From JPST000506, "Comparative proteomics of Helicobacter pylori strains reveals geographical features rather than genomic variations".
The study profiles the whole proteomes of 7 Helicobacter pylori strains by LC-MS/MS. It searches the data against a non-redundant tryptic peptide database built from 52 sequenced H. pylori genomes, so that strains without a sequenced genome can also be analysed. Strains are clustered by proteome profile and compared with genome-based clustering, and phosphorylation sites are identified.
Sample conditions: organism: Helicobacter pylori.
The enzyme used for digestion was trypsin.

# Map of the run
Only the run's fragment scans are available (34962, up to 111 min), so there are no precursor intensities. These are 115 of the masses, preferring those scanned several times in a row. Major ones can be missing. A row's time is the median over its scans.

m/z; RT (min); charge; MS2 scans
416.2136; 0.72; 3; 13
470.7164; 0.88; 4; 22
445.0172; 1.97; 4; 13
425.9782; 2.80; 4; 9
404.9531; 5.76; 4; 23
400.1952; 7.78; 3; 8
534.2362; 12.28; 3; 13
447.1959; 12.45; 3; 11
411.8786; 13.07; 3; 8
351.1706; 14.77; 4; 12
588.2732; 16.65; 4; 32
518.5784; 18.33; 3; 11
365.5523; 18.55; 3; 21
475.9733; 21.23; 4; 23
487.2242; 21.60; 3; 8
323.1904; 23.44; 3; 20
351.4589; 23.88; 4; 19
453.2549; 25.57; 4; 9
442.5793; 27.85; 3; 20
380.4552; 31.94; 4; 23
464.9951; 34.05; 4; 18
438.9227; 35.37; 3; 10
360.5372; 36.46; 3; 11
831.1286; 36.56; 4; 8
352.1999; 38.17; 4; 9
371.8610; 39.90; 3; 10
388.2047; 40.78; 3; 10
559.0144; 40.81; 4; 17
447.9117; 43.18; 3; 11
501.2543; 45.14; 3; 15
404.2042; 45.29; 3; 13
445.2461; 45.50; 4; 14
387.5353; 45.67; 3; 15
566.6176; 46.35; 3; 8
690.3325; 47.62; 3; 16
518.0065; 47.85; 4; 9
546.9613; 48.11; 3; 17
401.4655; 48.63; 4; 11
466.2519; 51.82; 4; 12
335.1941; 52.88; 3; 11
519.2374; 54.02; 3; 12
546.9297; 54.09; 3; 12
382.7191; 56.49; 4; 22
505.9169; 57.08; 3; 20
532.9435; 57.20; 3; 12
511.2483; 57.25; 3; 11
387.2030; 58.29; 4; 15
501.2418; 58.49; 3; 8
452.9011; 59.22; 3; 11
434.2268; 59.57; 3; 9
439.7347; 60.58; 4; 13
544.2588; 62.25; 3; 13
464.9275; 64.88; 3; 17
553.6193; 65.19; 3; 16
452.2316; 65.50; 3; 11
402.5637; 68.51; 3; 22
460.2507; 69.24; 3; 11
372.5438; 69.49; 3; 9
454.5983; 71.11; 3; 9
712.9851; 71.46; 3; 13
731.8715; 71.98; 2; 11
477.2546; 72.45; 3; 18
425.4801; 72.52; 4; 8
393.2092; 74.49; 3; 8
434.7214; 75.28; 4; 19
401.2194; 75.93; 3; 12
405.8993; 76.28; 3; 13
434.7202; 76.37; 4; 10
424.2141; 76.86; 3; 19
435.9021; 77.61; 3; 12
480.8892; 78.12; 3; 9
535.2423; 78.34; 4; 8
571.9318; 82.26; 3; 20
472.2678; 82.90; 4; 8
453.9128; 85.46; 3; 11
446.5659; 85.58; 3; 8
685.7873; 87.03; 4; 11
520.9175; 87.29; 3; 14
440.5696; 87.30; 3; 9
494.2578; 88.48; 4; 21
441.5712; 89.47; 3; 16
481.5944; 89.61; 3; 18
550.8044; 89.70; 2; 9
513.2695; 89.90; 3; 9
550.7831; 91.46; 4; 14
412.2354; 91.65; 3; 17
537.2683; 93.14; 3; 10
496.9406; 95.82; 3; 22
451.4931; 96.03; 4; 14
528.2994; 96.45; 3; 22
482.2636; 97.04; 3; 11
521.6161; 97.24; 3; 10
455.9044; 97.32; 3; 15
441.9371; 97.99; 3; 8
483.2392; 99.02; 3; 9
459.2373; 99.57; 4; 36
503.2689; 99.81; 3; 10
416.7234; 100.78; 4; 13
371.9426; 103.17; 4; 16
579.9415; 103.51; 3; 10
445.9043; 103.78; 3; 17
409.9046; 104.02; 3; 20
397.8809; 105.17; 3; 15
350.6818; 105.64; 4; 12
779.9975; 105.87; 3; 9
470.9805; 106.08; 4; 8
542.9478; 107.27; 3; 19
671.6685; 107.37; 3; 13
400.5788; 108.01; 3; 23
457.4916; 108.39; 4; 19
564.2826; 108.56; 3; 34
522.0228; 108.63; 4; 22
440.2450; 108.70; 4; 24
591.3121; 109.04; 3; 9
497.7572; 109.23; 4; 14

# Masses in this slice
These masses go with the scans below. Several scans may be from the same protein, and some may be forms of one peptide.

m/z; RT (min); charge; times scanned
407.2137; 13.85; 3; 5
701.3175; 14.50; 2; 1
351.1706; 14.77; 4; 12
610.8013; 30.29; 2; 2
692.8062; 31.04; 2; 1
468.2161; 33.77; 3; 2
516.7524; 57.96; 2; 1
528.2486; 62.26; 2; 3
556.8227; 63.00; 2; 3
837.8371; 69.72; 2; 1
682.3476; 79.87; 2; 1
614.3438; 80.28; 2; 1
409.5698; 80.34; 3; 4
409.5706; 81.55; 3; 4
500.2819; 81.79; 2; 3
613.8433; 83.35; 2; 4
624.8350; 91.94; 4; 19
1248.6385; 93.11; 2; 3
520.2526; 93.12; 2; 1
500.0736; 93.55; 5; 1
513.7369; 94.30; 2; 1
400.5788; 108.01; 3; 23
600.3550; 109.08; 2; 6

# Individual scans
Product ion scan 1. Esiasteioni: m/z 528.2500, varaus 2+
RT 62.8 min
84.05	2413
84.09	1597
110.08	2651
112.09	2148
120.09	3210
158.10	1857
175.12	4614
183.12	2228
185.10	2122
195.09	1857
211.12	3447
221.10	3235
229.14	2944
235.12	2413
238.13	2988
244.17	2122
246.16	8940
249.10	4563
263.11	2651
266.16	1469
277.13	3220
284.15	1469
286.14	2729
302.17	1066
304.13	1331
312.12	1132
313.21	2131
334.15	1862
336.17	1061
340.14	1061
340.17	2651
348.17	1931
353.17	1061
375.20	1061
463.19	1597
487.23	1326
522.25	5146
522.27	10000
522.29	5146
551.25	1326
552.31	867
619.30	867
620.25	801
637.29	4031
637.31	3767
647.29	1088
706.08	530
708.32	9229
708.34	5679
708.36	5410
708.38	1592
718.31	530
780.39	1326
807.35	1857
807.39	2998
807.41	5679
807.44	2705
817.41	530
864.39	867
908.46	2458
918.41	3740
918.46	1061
ID: M[Oxidation]TVADFEAR
Certainty: firm, 99%
Identified fragments: {"375.20": "y3", "522.27": "y4", "708.34": "y6", "807.41": "y7", "908.46": "y8"}

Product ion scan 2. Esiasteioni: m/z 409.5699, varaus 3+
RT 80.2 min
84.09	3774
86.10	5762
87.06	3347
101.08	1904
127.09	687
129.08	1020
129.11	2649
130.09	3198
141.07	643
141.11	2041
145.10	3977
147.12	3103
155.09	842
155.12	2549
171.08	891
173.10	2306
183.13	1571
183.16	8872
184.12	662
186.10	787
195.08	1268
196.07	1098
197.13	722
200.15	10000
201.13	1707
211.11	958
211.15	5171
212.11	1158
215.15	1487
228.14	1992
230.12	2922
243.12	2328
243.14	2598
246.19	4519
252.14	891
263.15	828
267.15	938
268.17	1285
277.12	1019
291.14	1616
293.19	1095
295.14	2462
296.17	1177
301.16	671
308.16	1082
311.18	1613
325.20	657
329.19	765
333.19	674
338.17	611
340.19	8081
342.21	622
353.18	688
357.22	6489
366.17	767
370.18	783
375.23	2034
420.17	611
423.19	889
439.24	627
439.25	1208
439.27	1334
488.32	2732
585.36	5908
ID: NITAGANPIEVK
Certainty: good, 90%
Identified fragments: {"375.23": "y3", "488.32": "y4", "585.36": "y5", "311.18": "b3-H2O", "439.24": "b5-H2O"}

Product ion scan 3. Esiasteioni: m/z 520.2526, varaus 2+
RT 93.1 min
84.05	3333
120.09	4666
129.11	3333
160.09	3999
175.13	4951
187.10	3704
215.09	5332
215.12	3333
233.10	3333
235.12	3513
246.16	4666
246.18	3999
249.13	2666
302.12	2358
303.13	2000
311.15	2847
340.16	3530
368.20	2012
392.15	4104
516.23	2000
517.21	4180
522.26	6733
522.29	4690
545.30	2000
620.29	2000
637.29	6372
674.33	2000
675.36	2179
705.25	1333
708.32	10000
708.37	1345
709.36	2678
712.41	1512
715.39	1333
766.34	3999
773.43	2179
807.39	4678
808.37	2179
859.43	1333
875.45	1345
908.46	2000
Relative to scan 1, this peptide measures about 15.99 Da lighter. Recurring here: that scan's y4, y6, y7 and y8.
ID: MTVADFEAR
Certainty: firm, 99%
Identified fragments: {"246.16": "y2", "522.26": "y4", "637.29": "y5", "708.32": "y6", "807.39": "y7", "908.46": "y8"}

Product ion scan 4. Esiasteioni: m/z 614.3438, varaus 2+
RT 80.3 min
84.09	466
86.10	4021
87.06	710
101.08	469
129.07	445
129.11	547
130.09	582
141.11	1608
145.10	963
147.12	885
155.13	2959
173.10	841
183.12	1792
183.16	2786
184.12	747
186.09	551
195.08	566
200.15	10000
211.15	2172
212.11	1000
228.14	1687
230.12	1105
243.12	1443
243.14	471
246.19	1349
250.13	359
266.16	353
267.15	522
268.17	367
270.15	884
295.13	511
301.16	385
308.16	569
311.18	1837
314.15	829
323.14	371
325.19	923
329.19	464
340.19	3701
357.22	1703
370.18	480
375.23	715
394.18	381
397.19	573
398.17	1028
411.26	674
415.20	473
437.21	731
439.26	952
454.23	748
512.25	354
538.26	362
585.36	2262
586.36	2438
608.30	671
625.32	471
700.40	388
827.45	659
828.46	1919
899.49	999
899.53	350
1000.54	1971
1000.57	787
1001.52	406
ID: NITAGAN[Deamidated]PIEVK
Certainty: firm, 99%
Identified fragments: {"246.19": "y2", "375.23": "y3", "585.36": "y5", "700.40": "y6", "828.46": "y8", "899.49": "y9", "1000.54": "y10", "228.14": "b2", "329.19": "b3", "357.22": "y3-H2O", "311.18": "b3-H2O"}

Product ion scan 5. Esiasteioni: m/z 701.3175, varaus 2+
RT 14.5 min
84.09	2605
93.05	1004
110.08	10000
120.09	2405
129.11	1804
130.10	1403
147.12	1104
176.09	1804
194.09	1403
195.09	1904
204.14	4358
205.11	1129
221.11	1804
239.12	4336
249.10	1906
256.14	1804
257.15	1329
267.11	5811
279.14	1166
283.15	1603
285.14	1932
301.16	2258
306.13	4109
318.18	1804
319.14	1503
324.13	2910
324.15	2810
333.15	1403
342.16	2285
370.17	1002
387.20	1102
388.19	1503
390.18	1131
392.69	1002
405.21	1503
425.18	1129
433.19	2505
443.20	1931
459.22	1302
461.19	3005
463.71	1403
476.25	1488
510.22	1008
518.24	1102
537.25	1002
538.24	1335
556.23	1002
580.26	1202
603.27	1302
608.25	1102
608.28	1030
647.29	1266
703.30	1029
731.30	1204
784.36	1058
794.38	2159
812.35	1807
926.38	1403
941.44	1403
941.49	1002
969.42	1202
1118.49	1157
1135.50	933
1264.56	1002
ID: HEGHFGFNASNGK
Certainty: firm, 99%
Identified fragments: {"204.14": "y2", "318.18": "y3", "405.21": "y4", "476.25": "y5", "794.38": "y8", "941.44": "y9", "1264.56": "y12", "324.13": "b3", "461.19": "b4", "608.25": "b5", "333.15": "b6++", "812.35": "b7", "926.38": "b8", "301.16": "y3-NH3", "387.20": "y4-H2O", "459.22": "y5-NH3", "1118.49": "y11-NH3", "249.10": "b2-H2O", "580.26": "a5", "784.36": "a7", "319.14": "internal GFN", "342.16": "internal GHF"}

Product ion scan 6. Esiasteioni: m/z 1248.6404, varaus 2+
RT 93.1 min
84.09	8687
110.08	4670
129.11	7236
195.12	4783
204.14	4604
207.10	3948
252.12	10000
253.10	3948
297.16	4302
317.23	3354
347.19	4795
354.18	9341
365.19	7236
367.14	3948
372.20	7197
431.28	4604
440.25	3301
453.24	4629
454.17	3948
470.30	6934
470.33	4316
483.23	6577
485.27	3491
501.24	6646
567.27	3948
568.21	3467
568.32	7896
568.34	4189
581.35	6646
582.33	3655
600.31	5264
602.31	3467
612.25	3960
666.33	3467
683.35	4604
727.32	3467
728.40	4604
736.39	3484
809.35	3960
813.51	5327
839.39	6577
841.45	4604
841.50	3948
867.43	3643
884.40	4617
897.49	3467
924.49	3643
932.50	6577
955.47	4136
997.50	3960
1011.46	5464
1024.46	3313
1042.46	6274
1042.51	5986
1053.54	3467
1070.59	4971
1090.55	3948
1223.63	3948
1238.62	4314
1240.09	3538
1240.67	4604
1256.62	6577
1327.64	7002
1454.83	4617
ID: KVGGKEEITQVATISANSDHNIGK
Certainty: good, 90%
Identified fragments: {"568.32": "y5", "683.35": "y6", "955.47": "y9", "1256.62": "y12", "1327.64": "y13", "470.30": "b5", "728.40": "b7", "1070.59": "b10", "1240.67": "b12", "1454.83": "b14", "1090.55": "b21++", "666.33": "y6-NH3", "1024.46": "y10-H2O", "1238.62": "y12-H2O", "581.35": "b6-H2O", "582.33": "b6-NH3", "1053.54": "b10-NH3", "365.19": "internal HNI", "367.14": "internal DHN", "454.17": "internal NSDH"}

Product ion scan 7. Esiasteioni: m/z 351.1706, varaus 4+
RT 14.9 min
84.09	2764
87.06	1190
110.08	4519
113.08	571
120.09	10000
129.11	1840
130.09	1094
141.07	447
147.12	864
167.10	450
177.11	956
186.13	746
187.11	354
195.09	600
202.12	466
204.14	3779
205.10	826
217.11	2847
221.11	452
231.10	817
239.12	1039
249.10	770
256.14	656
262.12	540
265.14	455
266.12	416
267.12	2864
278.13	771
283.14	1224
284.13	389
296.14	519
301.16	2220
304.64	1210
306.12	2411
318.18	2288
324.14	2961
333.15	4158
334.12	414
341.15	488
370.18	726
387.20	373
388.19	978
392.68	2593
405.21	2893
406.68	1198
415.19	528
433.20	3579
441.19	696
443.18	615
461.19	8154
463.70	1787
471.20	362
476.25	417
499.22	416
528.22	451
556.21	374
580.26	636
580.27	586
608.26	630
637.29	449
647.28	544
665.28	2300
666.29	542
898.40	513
The same neutral mass as scan 5, in a different charge state and at about the same time. Shared peaks include scan 5's b4, b5, b6++, y3, y4 and y5.
ID: HEGHFGFNASNGK
Certainty: firm, 99%
Identified fragments: {"318.18": "y3", "405.21": "y4", "476.25": "y5", "267.12": "b2", "461.19": "b4", "231.10": "b4++", "608.26": "b5", "304.64": "b5++", "665.28": "b6", "333.15": "b6++", "406.68": "b7++", "463.70": "b8++", "499.22": "b9++", "301.16": "y3-NH3", "387.20": "y4-H2O", "388.19": "y4-NH3", "306.12": "b3-H2O", "443.18": "b4-H2O", "647.28": "b6-H2O", "324.14": "b6-H2O++", "239.12": "a2", "296.14": "a3", "433.20": "a4", "580.26": "a5", "637.29": "a6", "471.20": "internal EGHF"}

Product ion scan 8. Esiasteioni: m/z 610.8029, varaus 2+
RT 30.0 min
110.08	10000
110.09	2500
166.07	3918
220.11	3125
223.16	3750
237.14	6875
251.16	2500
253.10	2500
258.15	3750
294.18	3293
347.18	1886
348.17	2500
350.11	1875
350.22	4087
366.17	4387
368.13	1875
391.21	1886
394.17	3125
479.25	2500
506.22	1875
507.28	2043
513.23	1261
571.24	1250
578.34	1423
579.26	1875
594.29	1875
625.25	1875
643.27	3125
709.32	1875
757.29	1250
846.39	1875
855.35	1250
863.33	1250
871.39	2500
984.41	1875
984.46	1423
ID: VHLN[Deamidated]LHDDEK
Certainty: tentative, 45%
Identified fragments: {"506.22": "y4", "643.27": "y5", "871.39": "y7", "984.46": "y8", "237.14": "b2", "350.22": "b3", "578.34": "b5", "625.25": "y5-H2O", "368.13": "internal HDD"}

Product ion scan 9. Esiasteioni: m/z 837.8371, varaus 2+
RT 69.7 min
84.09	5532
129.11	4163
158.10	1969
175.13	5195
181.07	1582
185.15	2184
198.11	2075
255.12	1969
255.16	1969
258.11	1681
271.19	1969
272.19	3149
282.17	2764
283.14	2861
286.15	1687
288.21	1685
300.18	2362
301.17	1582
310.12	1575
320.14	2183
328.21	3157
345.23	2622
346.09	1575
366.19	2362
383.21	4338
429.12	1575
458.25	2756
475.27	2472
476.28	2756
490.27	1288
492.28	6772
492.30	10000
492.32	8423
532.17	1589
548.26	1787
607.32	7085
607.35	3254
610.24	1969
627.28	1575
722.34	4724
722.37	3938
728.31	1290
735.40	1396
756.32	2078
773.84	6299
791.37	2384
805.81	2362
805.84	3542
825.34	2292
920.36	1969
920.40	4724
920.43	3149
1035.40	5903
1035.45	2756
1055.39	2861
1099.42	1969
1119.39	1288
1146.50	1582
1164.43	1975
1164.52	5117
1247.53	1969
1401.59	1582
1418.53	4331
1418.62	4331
ID: KGNM[Oxidation]EDM[Oxidation]DDDFGLR
Certainty: good, 90%
Identified fragments: {"288.21": "y2", "345.23": "y3", "492.30": "y4", "607.32": "y5", "722.34": "y6", "1099.42": "y9", "475.27": "y4-NH3", "1035.45": "y9-CH4SO", "283.14": "b3-NH3", "1119.39": "b10-CH4SO", "805.84": "parent-CH4SO++", "129.11": "immonium R"}

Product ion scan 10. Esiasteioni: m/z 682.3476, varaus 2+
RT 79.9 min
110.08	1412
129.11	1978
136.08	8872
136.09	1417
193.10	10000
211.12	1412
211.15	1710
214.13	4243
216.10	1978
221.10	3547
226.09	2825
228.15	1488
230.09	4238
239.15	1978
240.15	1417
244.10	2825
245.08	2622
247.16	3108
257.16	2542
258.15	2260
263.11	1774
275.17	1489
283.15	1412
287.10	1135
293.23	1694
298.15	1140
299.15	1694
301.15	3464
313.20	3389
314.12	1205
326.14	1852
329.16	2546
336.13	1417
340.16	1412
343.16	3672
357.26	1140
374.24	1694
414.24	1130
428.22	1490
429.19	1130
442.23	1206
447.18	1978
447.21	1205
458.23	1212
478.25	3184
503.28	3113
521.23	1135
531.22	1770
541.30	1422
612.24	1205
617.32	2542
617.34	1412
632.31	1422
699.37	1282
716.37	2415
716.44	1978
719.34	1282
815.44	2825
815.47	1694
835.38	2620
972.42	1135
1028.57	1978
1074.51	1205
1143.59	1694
ID: GYDGGVVVNEVQK
Certainty: good, 90%
Identified fragments: {"275.17": "y2", "374.24": "y3", "503.28": "y4", "617.32": "y5", "815.47": "y7", "1028.57": "y10", "1143.59": "y11", "257.16": "y2-H2O", "699.37": "y6-NH3", "531.22": "b6-H2O"}

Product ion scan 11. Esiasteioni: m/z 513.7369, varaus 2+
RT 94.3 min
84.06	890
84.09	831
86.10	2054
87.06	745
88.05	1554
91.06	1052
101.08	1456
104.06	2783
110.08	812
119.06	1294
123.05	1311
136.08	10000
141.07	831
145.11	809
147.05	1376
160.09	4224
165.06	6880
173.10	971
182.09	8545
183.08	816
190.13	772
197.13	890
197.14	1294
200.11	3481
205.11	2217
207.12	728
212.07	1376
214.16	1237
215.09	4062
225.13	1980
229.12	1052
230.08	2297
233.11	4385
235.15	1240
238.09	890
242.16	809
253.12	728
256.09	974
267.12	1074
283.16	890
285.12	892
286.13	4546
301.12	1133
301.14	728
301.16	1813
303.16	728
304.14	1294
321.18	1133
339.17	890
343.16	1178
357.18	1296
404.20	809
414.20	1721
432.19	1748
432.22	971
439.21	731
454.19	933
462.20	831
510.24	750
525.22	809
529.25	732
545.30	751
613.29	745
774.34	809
ID: not identified

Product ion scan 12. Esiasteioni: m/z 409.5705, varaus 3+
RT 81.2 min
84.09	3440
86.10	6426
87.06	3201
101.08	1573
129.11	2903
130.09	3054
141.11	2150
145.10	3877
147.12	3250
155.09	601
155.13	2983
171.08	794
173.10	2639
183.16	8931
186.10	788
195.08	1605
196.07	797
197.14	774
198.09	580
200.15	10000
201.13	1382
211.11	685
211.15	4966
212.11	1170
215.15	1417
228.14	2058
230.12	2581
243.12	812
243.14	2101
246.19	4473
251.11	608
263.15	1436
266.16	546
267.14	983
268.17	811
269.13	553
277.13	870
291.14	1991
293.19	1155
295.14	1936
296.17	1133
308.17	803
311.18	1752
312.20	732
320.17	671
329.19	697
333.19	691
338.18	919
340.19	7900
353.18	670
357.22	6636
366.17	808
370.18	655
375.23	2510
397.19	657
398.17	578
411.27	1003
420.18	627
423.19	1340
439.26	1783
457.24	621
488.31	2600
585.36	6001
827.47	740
Same precursor as scan 2. Shared peaks include scan 2's y3, y4 and y5.
ID: NITAGANPIEVK
Certainty: good, 90%
Identified fragments: {"375.23": "y3", "488.31": "y4", "585.36": "y5", "827.47": "y8", "457.24": "b5", "357.22": "y3-H2O"}

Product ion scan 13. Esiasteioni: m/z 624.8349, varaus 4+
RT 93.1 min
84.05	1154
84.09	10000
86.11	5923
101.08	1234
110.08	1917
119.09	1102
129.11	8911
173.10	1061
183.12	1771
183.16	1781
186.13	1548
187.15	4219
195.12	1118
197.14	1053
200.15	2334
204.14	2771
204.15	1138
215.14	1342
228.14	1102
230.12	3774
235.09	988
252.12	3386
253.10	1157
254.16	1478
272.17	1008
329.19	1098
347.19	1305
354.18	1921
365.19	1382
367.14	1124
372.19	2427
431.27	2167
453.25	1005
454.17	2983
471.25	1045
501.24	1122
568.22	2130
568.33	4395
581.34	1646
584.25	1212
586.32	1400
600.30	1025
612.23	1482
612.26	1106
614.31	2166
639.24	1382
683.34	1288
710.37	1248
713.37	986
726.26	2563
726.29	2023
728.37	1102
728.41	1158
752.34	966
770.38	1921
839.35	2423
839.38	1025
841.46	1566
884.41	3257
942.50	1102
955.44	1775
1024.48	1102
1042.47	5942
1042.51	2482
Same neutral mass as scan 6, in a different charge state and at about the same time. The peaks in common include that scan's b7, y5 and y6.
ID: KVGGKEEITQVATISANSDHNIGK
Certainty: good, 90%
Identified fragments: {"431.27": "y4", "568.33": "y5", "683.34": "y6", "770.38": "y7", "884.41": "y8", "955.44": "y9", "1042.47": "y10", "728.41": "b7", "841.46": "b8", "942.50": "b9", "1024.48": "y10-H2O", "581.34": "b6-H2O", "710.37": "b7-H2O"}

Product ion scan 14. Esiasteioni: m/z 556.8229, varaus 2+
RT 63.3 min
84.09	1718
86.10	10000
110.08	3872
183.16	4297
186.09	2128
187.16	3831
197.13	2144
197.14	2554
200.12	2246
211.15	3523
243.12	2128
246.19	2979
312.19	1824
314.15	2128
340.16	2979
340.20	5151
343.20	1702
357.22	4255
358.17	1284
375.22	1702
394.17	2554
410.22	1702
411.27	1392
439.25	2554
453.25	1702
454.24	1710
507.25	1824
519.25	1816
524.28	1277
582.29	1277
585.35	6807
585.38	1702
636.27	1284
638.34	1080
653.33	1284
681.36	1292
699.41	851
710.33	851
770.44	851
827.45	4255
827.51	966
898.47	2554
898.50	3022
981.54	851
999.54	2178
ID: ITAGANPIEVK
Certainty: firm, 99%
Identified fragments: {"375.22": "y3", "585.35": "y5", "699.41": "y6", "770.44": "y7", "827.45": "y8", "898.50": "y9", "999.54": "y10", "343.20": "b4", "981.54": "y10-H2O", "197.13": "b2-H2O", "314.15": "internal AGAN", "340.16": "internal GANP", "439.25": "internal PIEV"}

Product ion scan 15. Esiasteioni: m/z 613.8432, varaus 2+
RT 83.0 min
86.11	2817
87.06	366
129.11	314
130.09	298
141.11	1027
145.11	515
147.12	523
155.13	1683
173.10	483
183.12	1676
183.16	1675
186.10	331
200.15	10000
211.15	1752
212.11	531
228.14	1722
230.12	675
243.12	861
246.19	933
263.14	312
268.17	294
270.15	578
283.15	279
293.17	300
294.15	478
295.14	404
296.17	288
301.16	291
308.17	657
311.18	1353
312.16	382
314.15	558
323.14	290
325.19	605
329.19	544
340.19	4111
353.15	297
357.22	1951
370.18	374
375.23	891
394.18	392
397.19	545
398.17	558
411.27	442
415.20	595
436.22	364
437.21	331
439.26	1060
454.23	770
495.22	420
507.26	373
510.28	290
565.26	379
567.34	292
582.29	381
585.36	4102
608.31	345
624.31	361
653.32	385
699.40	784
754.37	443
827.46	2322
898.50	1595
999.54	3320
The same neutral mass as scan 12, in a different charge state, but 2 min later. The peaks in common include that scan's y3, y5 and y8.
ID: NITAGANPIEVK
Certainty: firm, 99%
Identified fragments: {"375.23": "y3", "585.36": "y5", "699.40": "y6", "827.46": "y8", "898.50": "y9", "999.54": "y10", "357.22": "y3-H2O", "567.34": "y5-H2O", "624.31": "b7-H2O"}

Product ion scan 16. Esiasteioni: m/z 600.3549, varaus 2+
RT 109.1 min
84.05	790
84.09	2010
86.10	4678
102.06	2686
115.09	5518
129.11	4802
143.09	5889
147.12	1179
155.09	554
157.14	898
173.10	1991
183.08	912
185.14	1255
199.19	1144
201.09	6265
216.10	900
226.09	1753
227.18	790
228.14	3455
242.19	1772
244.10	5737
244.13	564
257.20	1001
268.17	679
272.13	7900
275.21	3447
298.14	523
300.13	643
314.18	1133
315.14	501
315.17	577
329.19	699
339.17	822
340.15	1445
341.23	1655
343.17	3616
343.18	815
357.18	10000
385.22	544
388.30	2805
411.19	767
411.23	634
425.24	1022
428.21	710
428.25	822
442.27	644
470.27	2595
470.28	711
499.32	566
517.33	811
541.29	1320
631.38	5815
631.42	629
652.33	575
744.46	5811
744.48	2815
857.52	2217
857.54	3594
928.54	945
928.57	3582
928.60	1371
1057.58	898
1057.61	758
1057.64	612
ID: AAEAIINELKK
Certainty: firm, 99%
Identified fragments: {"388.30": "y3", "517.33": "y4", "631.38": "y5", "744.46": "y6", "857.54": "y7", "928.57": "y8", "1057.64": "y9", "343.17": "b4", "499.32": "y4-H2O"}

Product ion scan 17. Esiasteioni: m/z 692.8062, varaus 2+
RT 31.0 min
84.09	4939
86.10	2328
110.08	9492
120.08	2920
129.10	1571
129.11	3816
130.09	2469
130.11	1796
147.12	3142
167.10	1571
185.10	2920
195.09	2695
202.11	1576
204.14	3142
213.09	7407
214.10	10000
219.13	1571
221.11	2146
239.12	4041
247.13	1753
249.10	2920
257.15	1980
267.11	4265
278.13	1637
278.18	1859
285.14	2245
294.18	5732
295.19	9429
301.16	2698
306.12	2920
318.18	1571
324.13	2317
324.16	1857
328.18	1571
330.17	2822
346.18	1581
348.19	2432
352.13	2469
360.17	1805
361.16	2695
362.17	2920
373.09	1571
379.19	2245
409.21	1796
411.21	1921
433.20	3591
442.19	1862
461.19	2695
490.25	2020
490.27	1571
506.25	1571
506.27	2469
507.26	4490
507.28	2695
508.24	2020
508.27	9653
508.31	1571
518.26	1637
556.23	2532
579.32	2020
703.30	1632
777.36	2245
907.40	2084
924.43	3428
ID: HEGHFGFN[Ammonia-loss]ASNGK
Certainty: speculative, 25%
Runners-up: HEGHFGFNASN[Ammonia-loss]GK (speculative, 10%)
Positional isomers that this scan does not fully resolve.
Identified fragments for the first candidate: {"777.36": "y8", "924.43": "y9", "324.13": "b3", "461.19": "b4", "129.10": "y1-H2O", "556.23": "y6-NH3", "278.13": "y6-H2O++", "703.30": "y7-NH3", "907.40": "y9-NH3", "306.12": "b3-H2O"}

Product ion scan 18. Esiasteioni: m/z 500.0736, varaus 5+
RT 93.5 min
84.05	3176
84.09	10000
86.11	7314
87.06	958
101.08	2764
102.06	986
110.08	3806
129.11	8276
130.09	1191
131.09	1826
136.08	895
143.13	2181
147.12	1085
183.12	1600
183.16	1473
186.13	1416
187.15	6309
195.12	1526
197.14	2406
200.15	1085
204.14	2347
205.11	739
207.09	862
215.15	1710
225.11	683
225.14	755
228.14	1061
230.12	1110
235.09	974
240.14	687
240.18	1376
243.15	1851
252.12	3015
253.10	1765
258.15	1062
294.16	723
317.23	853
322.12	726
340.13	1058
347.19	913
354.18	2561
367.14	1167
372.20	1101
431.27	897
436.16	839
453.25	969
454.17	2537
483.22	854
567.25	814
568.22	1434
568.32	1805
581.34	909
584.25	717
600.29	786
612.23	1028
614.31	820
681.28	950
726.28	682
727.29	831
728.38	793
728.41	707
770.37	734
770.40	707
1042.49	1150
The same neutral mass as scan 13, in a different charge state and at about the same time. Recurring here: that scan's y4, y5, y7 and y10.
ID: KVGGKEEITQVATISANSDHNIGK
Certainty: tentative, 60%
Identified fragments: {"431.27": "y4", "568.32": "y5", "770.37": "y7", "1042.49": "y10", "581.34": "b6-H2O"}

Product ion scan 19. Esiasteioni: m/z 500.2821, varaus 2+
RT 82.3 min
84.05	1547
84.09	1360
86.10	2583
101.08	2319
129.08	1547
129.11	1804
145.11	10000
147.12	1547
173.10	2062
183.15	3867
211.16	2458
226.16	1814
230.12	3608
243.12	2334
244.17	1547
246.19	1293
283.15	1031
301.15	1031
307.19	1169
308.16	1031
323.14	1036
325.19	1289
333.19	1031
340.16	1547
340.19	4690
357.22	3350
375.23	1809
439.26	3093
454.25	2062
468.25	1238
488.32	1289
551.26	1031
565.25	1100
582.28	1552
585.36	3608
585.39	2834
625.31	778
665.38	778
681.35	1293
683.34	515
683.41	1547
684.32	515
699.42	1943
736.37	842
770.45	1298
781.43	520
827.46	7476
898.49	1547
Against scan 14, the neutral mass is about 113.08 Da lighter. Recurring here: that scan's y5, y6, y7, y8 and y9.
ID: TAGANPIEVK
Certainty: firm, 99%
Identified fragments: {"585.36": "y5", "699.42": "y6", "770.45": "y7", "827.46": "y8", "898.49": "y9", "301.15": "b4", "283.15": "b4-H2O", "736.37": "b8-H2O"}

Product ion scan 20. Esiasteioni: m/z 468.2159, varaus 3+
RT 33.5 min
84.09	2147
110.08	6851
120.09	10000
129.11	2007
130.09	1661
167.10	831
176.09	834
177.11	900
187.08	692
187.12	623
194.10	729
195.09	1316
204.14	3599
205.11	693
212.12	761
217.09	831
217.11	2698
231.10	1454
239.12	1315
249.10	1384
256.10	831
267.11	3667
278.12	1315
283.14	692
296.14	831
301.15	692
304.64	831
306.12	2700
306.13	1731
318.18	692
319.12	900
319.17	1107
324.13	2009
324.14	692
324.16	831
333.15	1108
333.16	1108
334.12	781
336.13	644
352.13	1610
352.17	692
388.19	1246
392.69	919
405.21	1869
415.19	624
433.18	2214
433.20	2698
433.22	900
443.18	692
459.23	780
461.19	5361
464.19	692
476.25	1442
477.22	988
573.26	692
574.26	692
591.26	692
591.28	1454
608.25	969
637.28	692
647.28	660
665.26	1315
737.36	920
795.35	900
Compared with scan 7, this peptide measures about 0.97 Da heavier. Shared peaks include scan 7's b2, b4, b6++, y3, y4 and y5. Moved by the same mass, divided by the ion's charge: scan 7's b8++ to 464.19.
ID: HEGHFGFN[Deamidated]ASNGK
Certainty: good, 85%
Runners-up: HEGHFGFNASNGK at M+1 (speculative, 15%)
A deamidated peptide is hard to tell from a heavier isotope of the unmodified one.
Identified fragments for the first candidate: {"318.18": "y3", "405.21": "y4", "476.25": "y5", "591.28": "y6", "296.14": "y6++", "267.11": "b2", "324.13": "b3", "461.19": "b4", "333.15": "b6++", "464.19": "b8++", "301.15": "y3-NH3", "194.10": "y4-H2O++", "459.23": "y5-NH3", "573.26": "y6-H2O", "306.12": "b3-H2O", "443.18": "b4-H2O", "647.28": "b6-H2O", "352.17": "internal FGF"}

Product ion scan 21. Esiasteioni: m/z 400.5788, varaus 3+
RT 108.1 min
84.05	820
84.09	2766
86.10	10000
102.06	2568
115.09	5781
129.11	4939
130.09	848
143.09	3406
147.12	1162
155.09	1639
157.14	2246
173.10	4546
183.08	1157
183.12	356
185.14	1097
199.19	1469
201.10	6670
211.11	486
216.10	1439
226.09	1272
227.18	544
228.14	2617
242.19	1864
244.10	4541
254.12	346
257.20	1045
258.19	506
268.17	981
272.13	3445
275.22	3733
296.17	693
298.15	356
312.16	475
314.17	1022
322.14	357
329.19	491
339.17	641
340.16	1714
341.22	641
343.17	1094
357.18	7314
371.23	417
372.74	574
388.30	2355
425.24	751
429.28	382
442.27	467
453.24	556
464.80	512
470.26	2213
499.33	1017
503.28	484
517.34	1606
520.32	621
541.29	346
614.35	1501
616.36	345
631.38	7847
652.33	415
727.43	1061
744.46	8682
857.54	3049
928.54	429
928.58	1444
Same neutral mass as scan 16, at another charge. Recurring here: that scan's b4, y3, y4, y5, y6, y7 and y8.
ID: AAEAIINELKK
Certainty: firm, 99%
Identified fragments: {"388.30": "y3", "517.34": "y4", "631.38": "y5", "744.46": "y6", "372.74": "y6++", "857.54": "y7", "429.28": "y7++", "928.58": "y8", "464.80": "y8++", "272.13": "b3", "343.17": "b4", "499.33": "y4-H2O", "614.35": "y5-NH3", "727.43": "y6-NH3", "520.32": "y9-H2O++", "314.17": "internal EAI", "371.23": "internal ELK", "470.26": "internal IINE"}

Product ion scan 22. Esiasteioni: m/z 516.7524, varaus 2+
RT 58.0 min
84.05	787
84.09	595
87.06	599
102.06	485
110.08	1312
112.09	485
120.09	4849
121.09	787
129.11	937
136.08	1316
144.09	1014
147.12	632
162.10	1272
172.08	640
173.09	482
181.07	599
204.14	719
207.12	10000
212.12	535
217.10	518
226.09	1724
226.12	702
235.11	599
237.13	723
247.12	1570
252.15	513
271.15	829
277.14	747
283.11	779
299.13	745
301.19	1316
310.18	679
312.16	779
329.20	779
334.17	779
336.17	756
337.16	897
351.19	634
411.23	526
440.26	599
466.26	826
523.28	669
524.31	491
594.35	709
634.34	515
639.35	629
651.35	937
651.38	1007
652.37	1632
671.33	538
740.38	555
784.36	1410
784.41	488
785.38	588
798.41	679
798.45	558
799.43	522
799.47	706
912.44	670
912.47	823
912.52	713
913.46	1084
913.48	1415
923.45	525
ID: EYTDITYK
Certainty: good, 90%
Identified fragments: {"310.18": "y2", "411.23": "y3", "524.31": "y4", "639.35": "y5", "740.38": "y6"}

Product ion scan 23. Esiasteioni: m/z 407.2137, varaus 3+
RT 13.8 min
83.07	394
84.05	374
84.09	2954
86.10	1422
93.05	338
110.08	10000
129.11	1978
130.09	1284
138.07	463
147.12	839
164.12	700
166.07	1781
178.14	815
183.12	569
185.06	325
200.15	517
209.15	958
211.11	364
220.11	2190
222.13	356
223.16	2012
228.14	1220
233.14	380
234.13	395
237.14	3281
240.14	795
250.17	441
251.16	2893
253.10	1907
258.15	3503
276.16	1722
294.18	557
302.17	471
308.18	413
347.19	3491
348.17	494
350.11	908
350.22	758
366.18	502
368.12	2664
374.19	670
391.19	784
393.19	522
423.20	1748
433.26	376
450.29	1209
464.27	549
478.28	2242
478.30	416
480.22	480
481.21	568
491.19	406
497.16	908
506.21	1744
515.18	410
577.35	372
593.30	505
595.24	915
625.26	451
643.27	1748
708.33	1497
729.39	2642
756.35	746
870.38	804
ID: VHLNLHDDEK
Certainty: good, 90%
Identified fragments: {"276.16": "y2", "391.19": "y3", "506.21": "y4", "643.27": "y5", "756.35": "y6", "870.38": "y7", "350.22": "b3", "464.27": "b4", "577.35": "b5", "625.26": "y5-H2O"}

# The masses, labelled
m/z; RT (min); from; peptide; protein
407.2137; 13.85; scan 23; VHLNLHDDEK; groEL
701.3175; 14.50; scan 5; HEGHFGFNASNGK; groEL
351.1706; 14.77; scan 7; HEGHFGFNASNGK; groEL
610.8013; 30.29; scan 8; VHLN[Deamidated]LHDDEK (only a guess); groEL, if the peptide is right
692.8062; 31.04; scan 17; HEGHFGFN[Ammonia-loss]ASNGK (only a guess); groEL, if the peptide is right
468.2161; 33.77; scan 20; HEGHFGFN[Deamidated]ASNGK; groEL
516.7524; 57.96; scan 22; EYTDITYK; Mechanosensitive ion channel family protein (A0ABD4B8D3)
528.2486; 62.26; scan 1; M[Oxidation]TVADFEAR; DUF1104 domain-containing protein (A0A7K1P0Q4)
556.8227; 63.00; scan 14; ITAGANPIEVK; groEL
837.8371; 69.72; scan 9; KGNM[Oxidation]EDM[Oxidation]DDDFGLR; DUF1104 domain-containing protein (A0A7K1P0Q4)
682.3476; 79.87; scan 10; GYDGGVVVNEVQK; a variant or close relative of groEL
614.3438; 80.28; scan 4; NITAGAN[Deamidated]PIEVK; groEL
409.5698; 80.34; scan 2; NITAGANPIEVK; groEL
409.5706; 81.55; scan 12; NITAGANPIEVK; groEL
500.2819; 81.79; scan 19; TAGANPIEVK; groEL
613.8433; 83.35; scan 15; NITAGANPIEVK; groEL
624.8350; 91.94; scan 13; KVGGKEEITQVATISANSDHNIGK; groEL
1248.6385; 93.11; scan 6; KVGGKEEITQVATISANSDHNIGK; groEL
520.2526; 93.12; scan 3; MTVADFEAR; DUF1104 domain-containing protein (A0A7K1P0Q4)
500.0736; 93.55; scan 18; KVGGKEEITQVATISANSDHNIGK (uncertain); groEL, if the peptide is right
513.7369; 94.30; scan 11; unlabelled; -
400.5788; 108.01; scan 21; AAEAIINELKK; groEL
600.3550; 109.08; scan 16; AAEAIINELKK; groEL

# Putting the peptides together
- Scans 1, 3 and 9: 2 peptides of DUF1104 domain-containing protein (F7218_05370, A0A7K1P0Q4). These scans cover residues 80-88 and 98-111 of its 156 residues.
- Scans 2, 4, 5, 6, 7, 10, 12, 13, 14, 15, 16, 19, 20, 21 and 23: 8 peptides of Chaperonin GroEL (groEL, P42383) or of its close relatives. Scans 8, 17 and 18 may belong here too.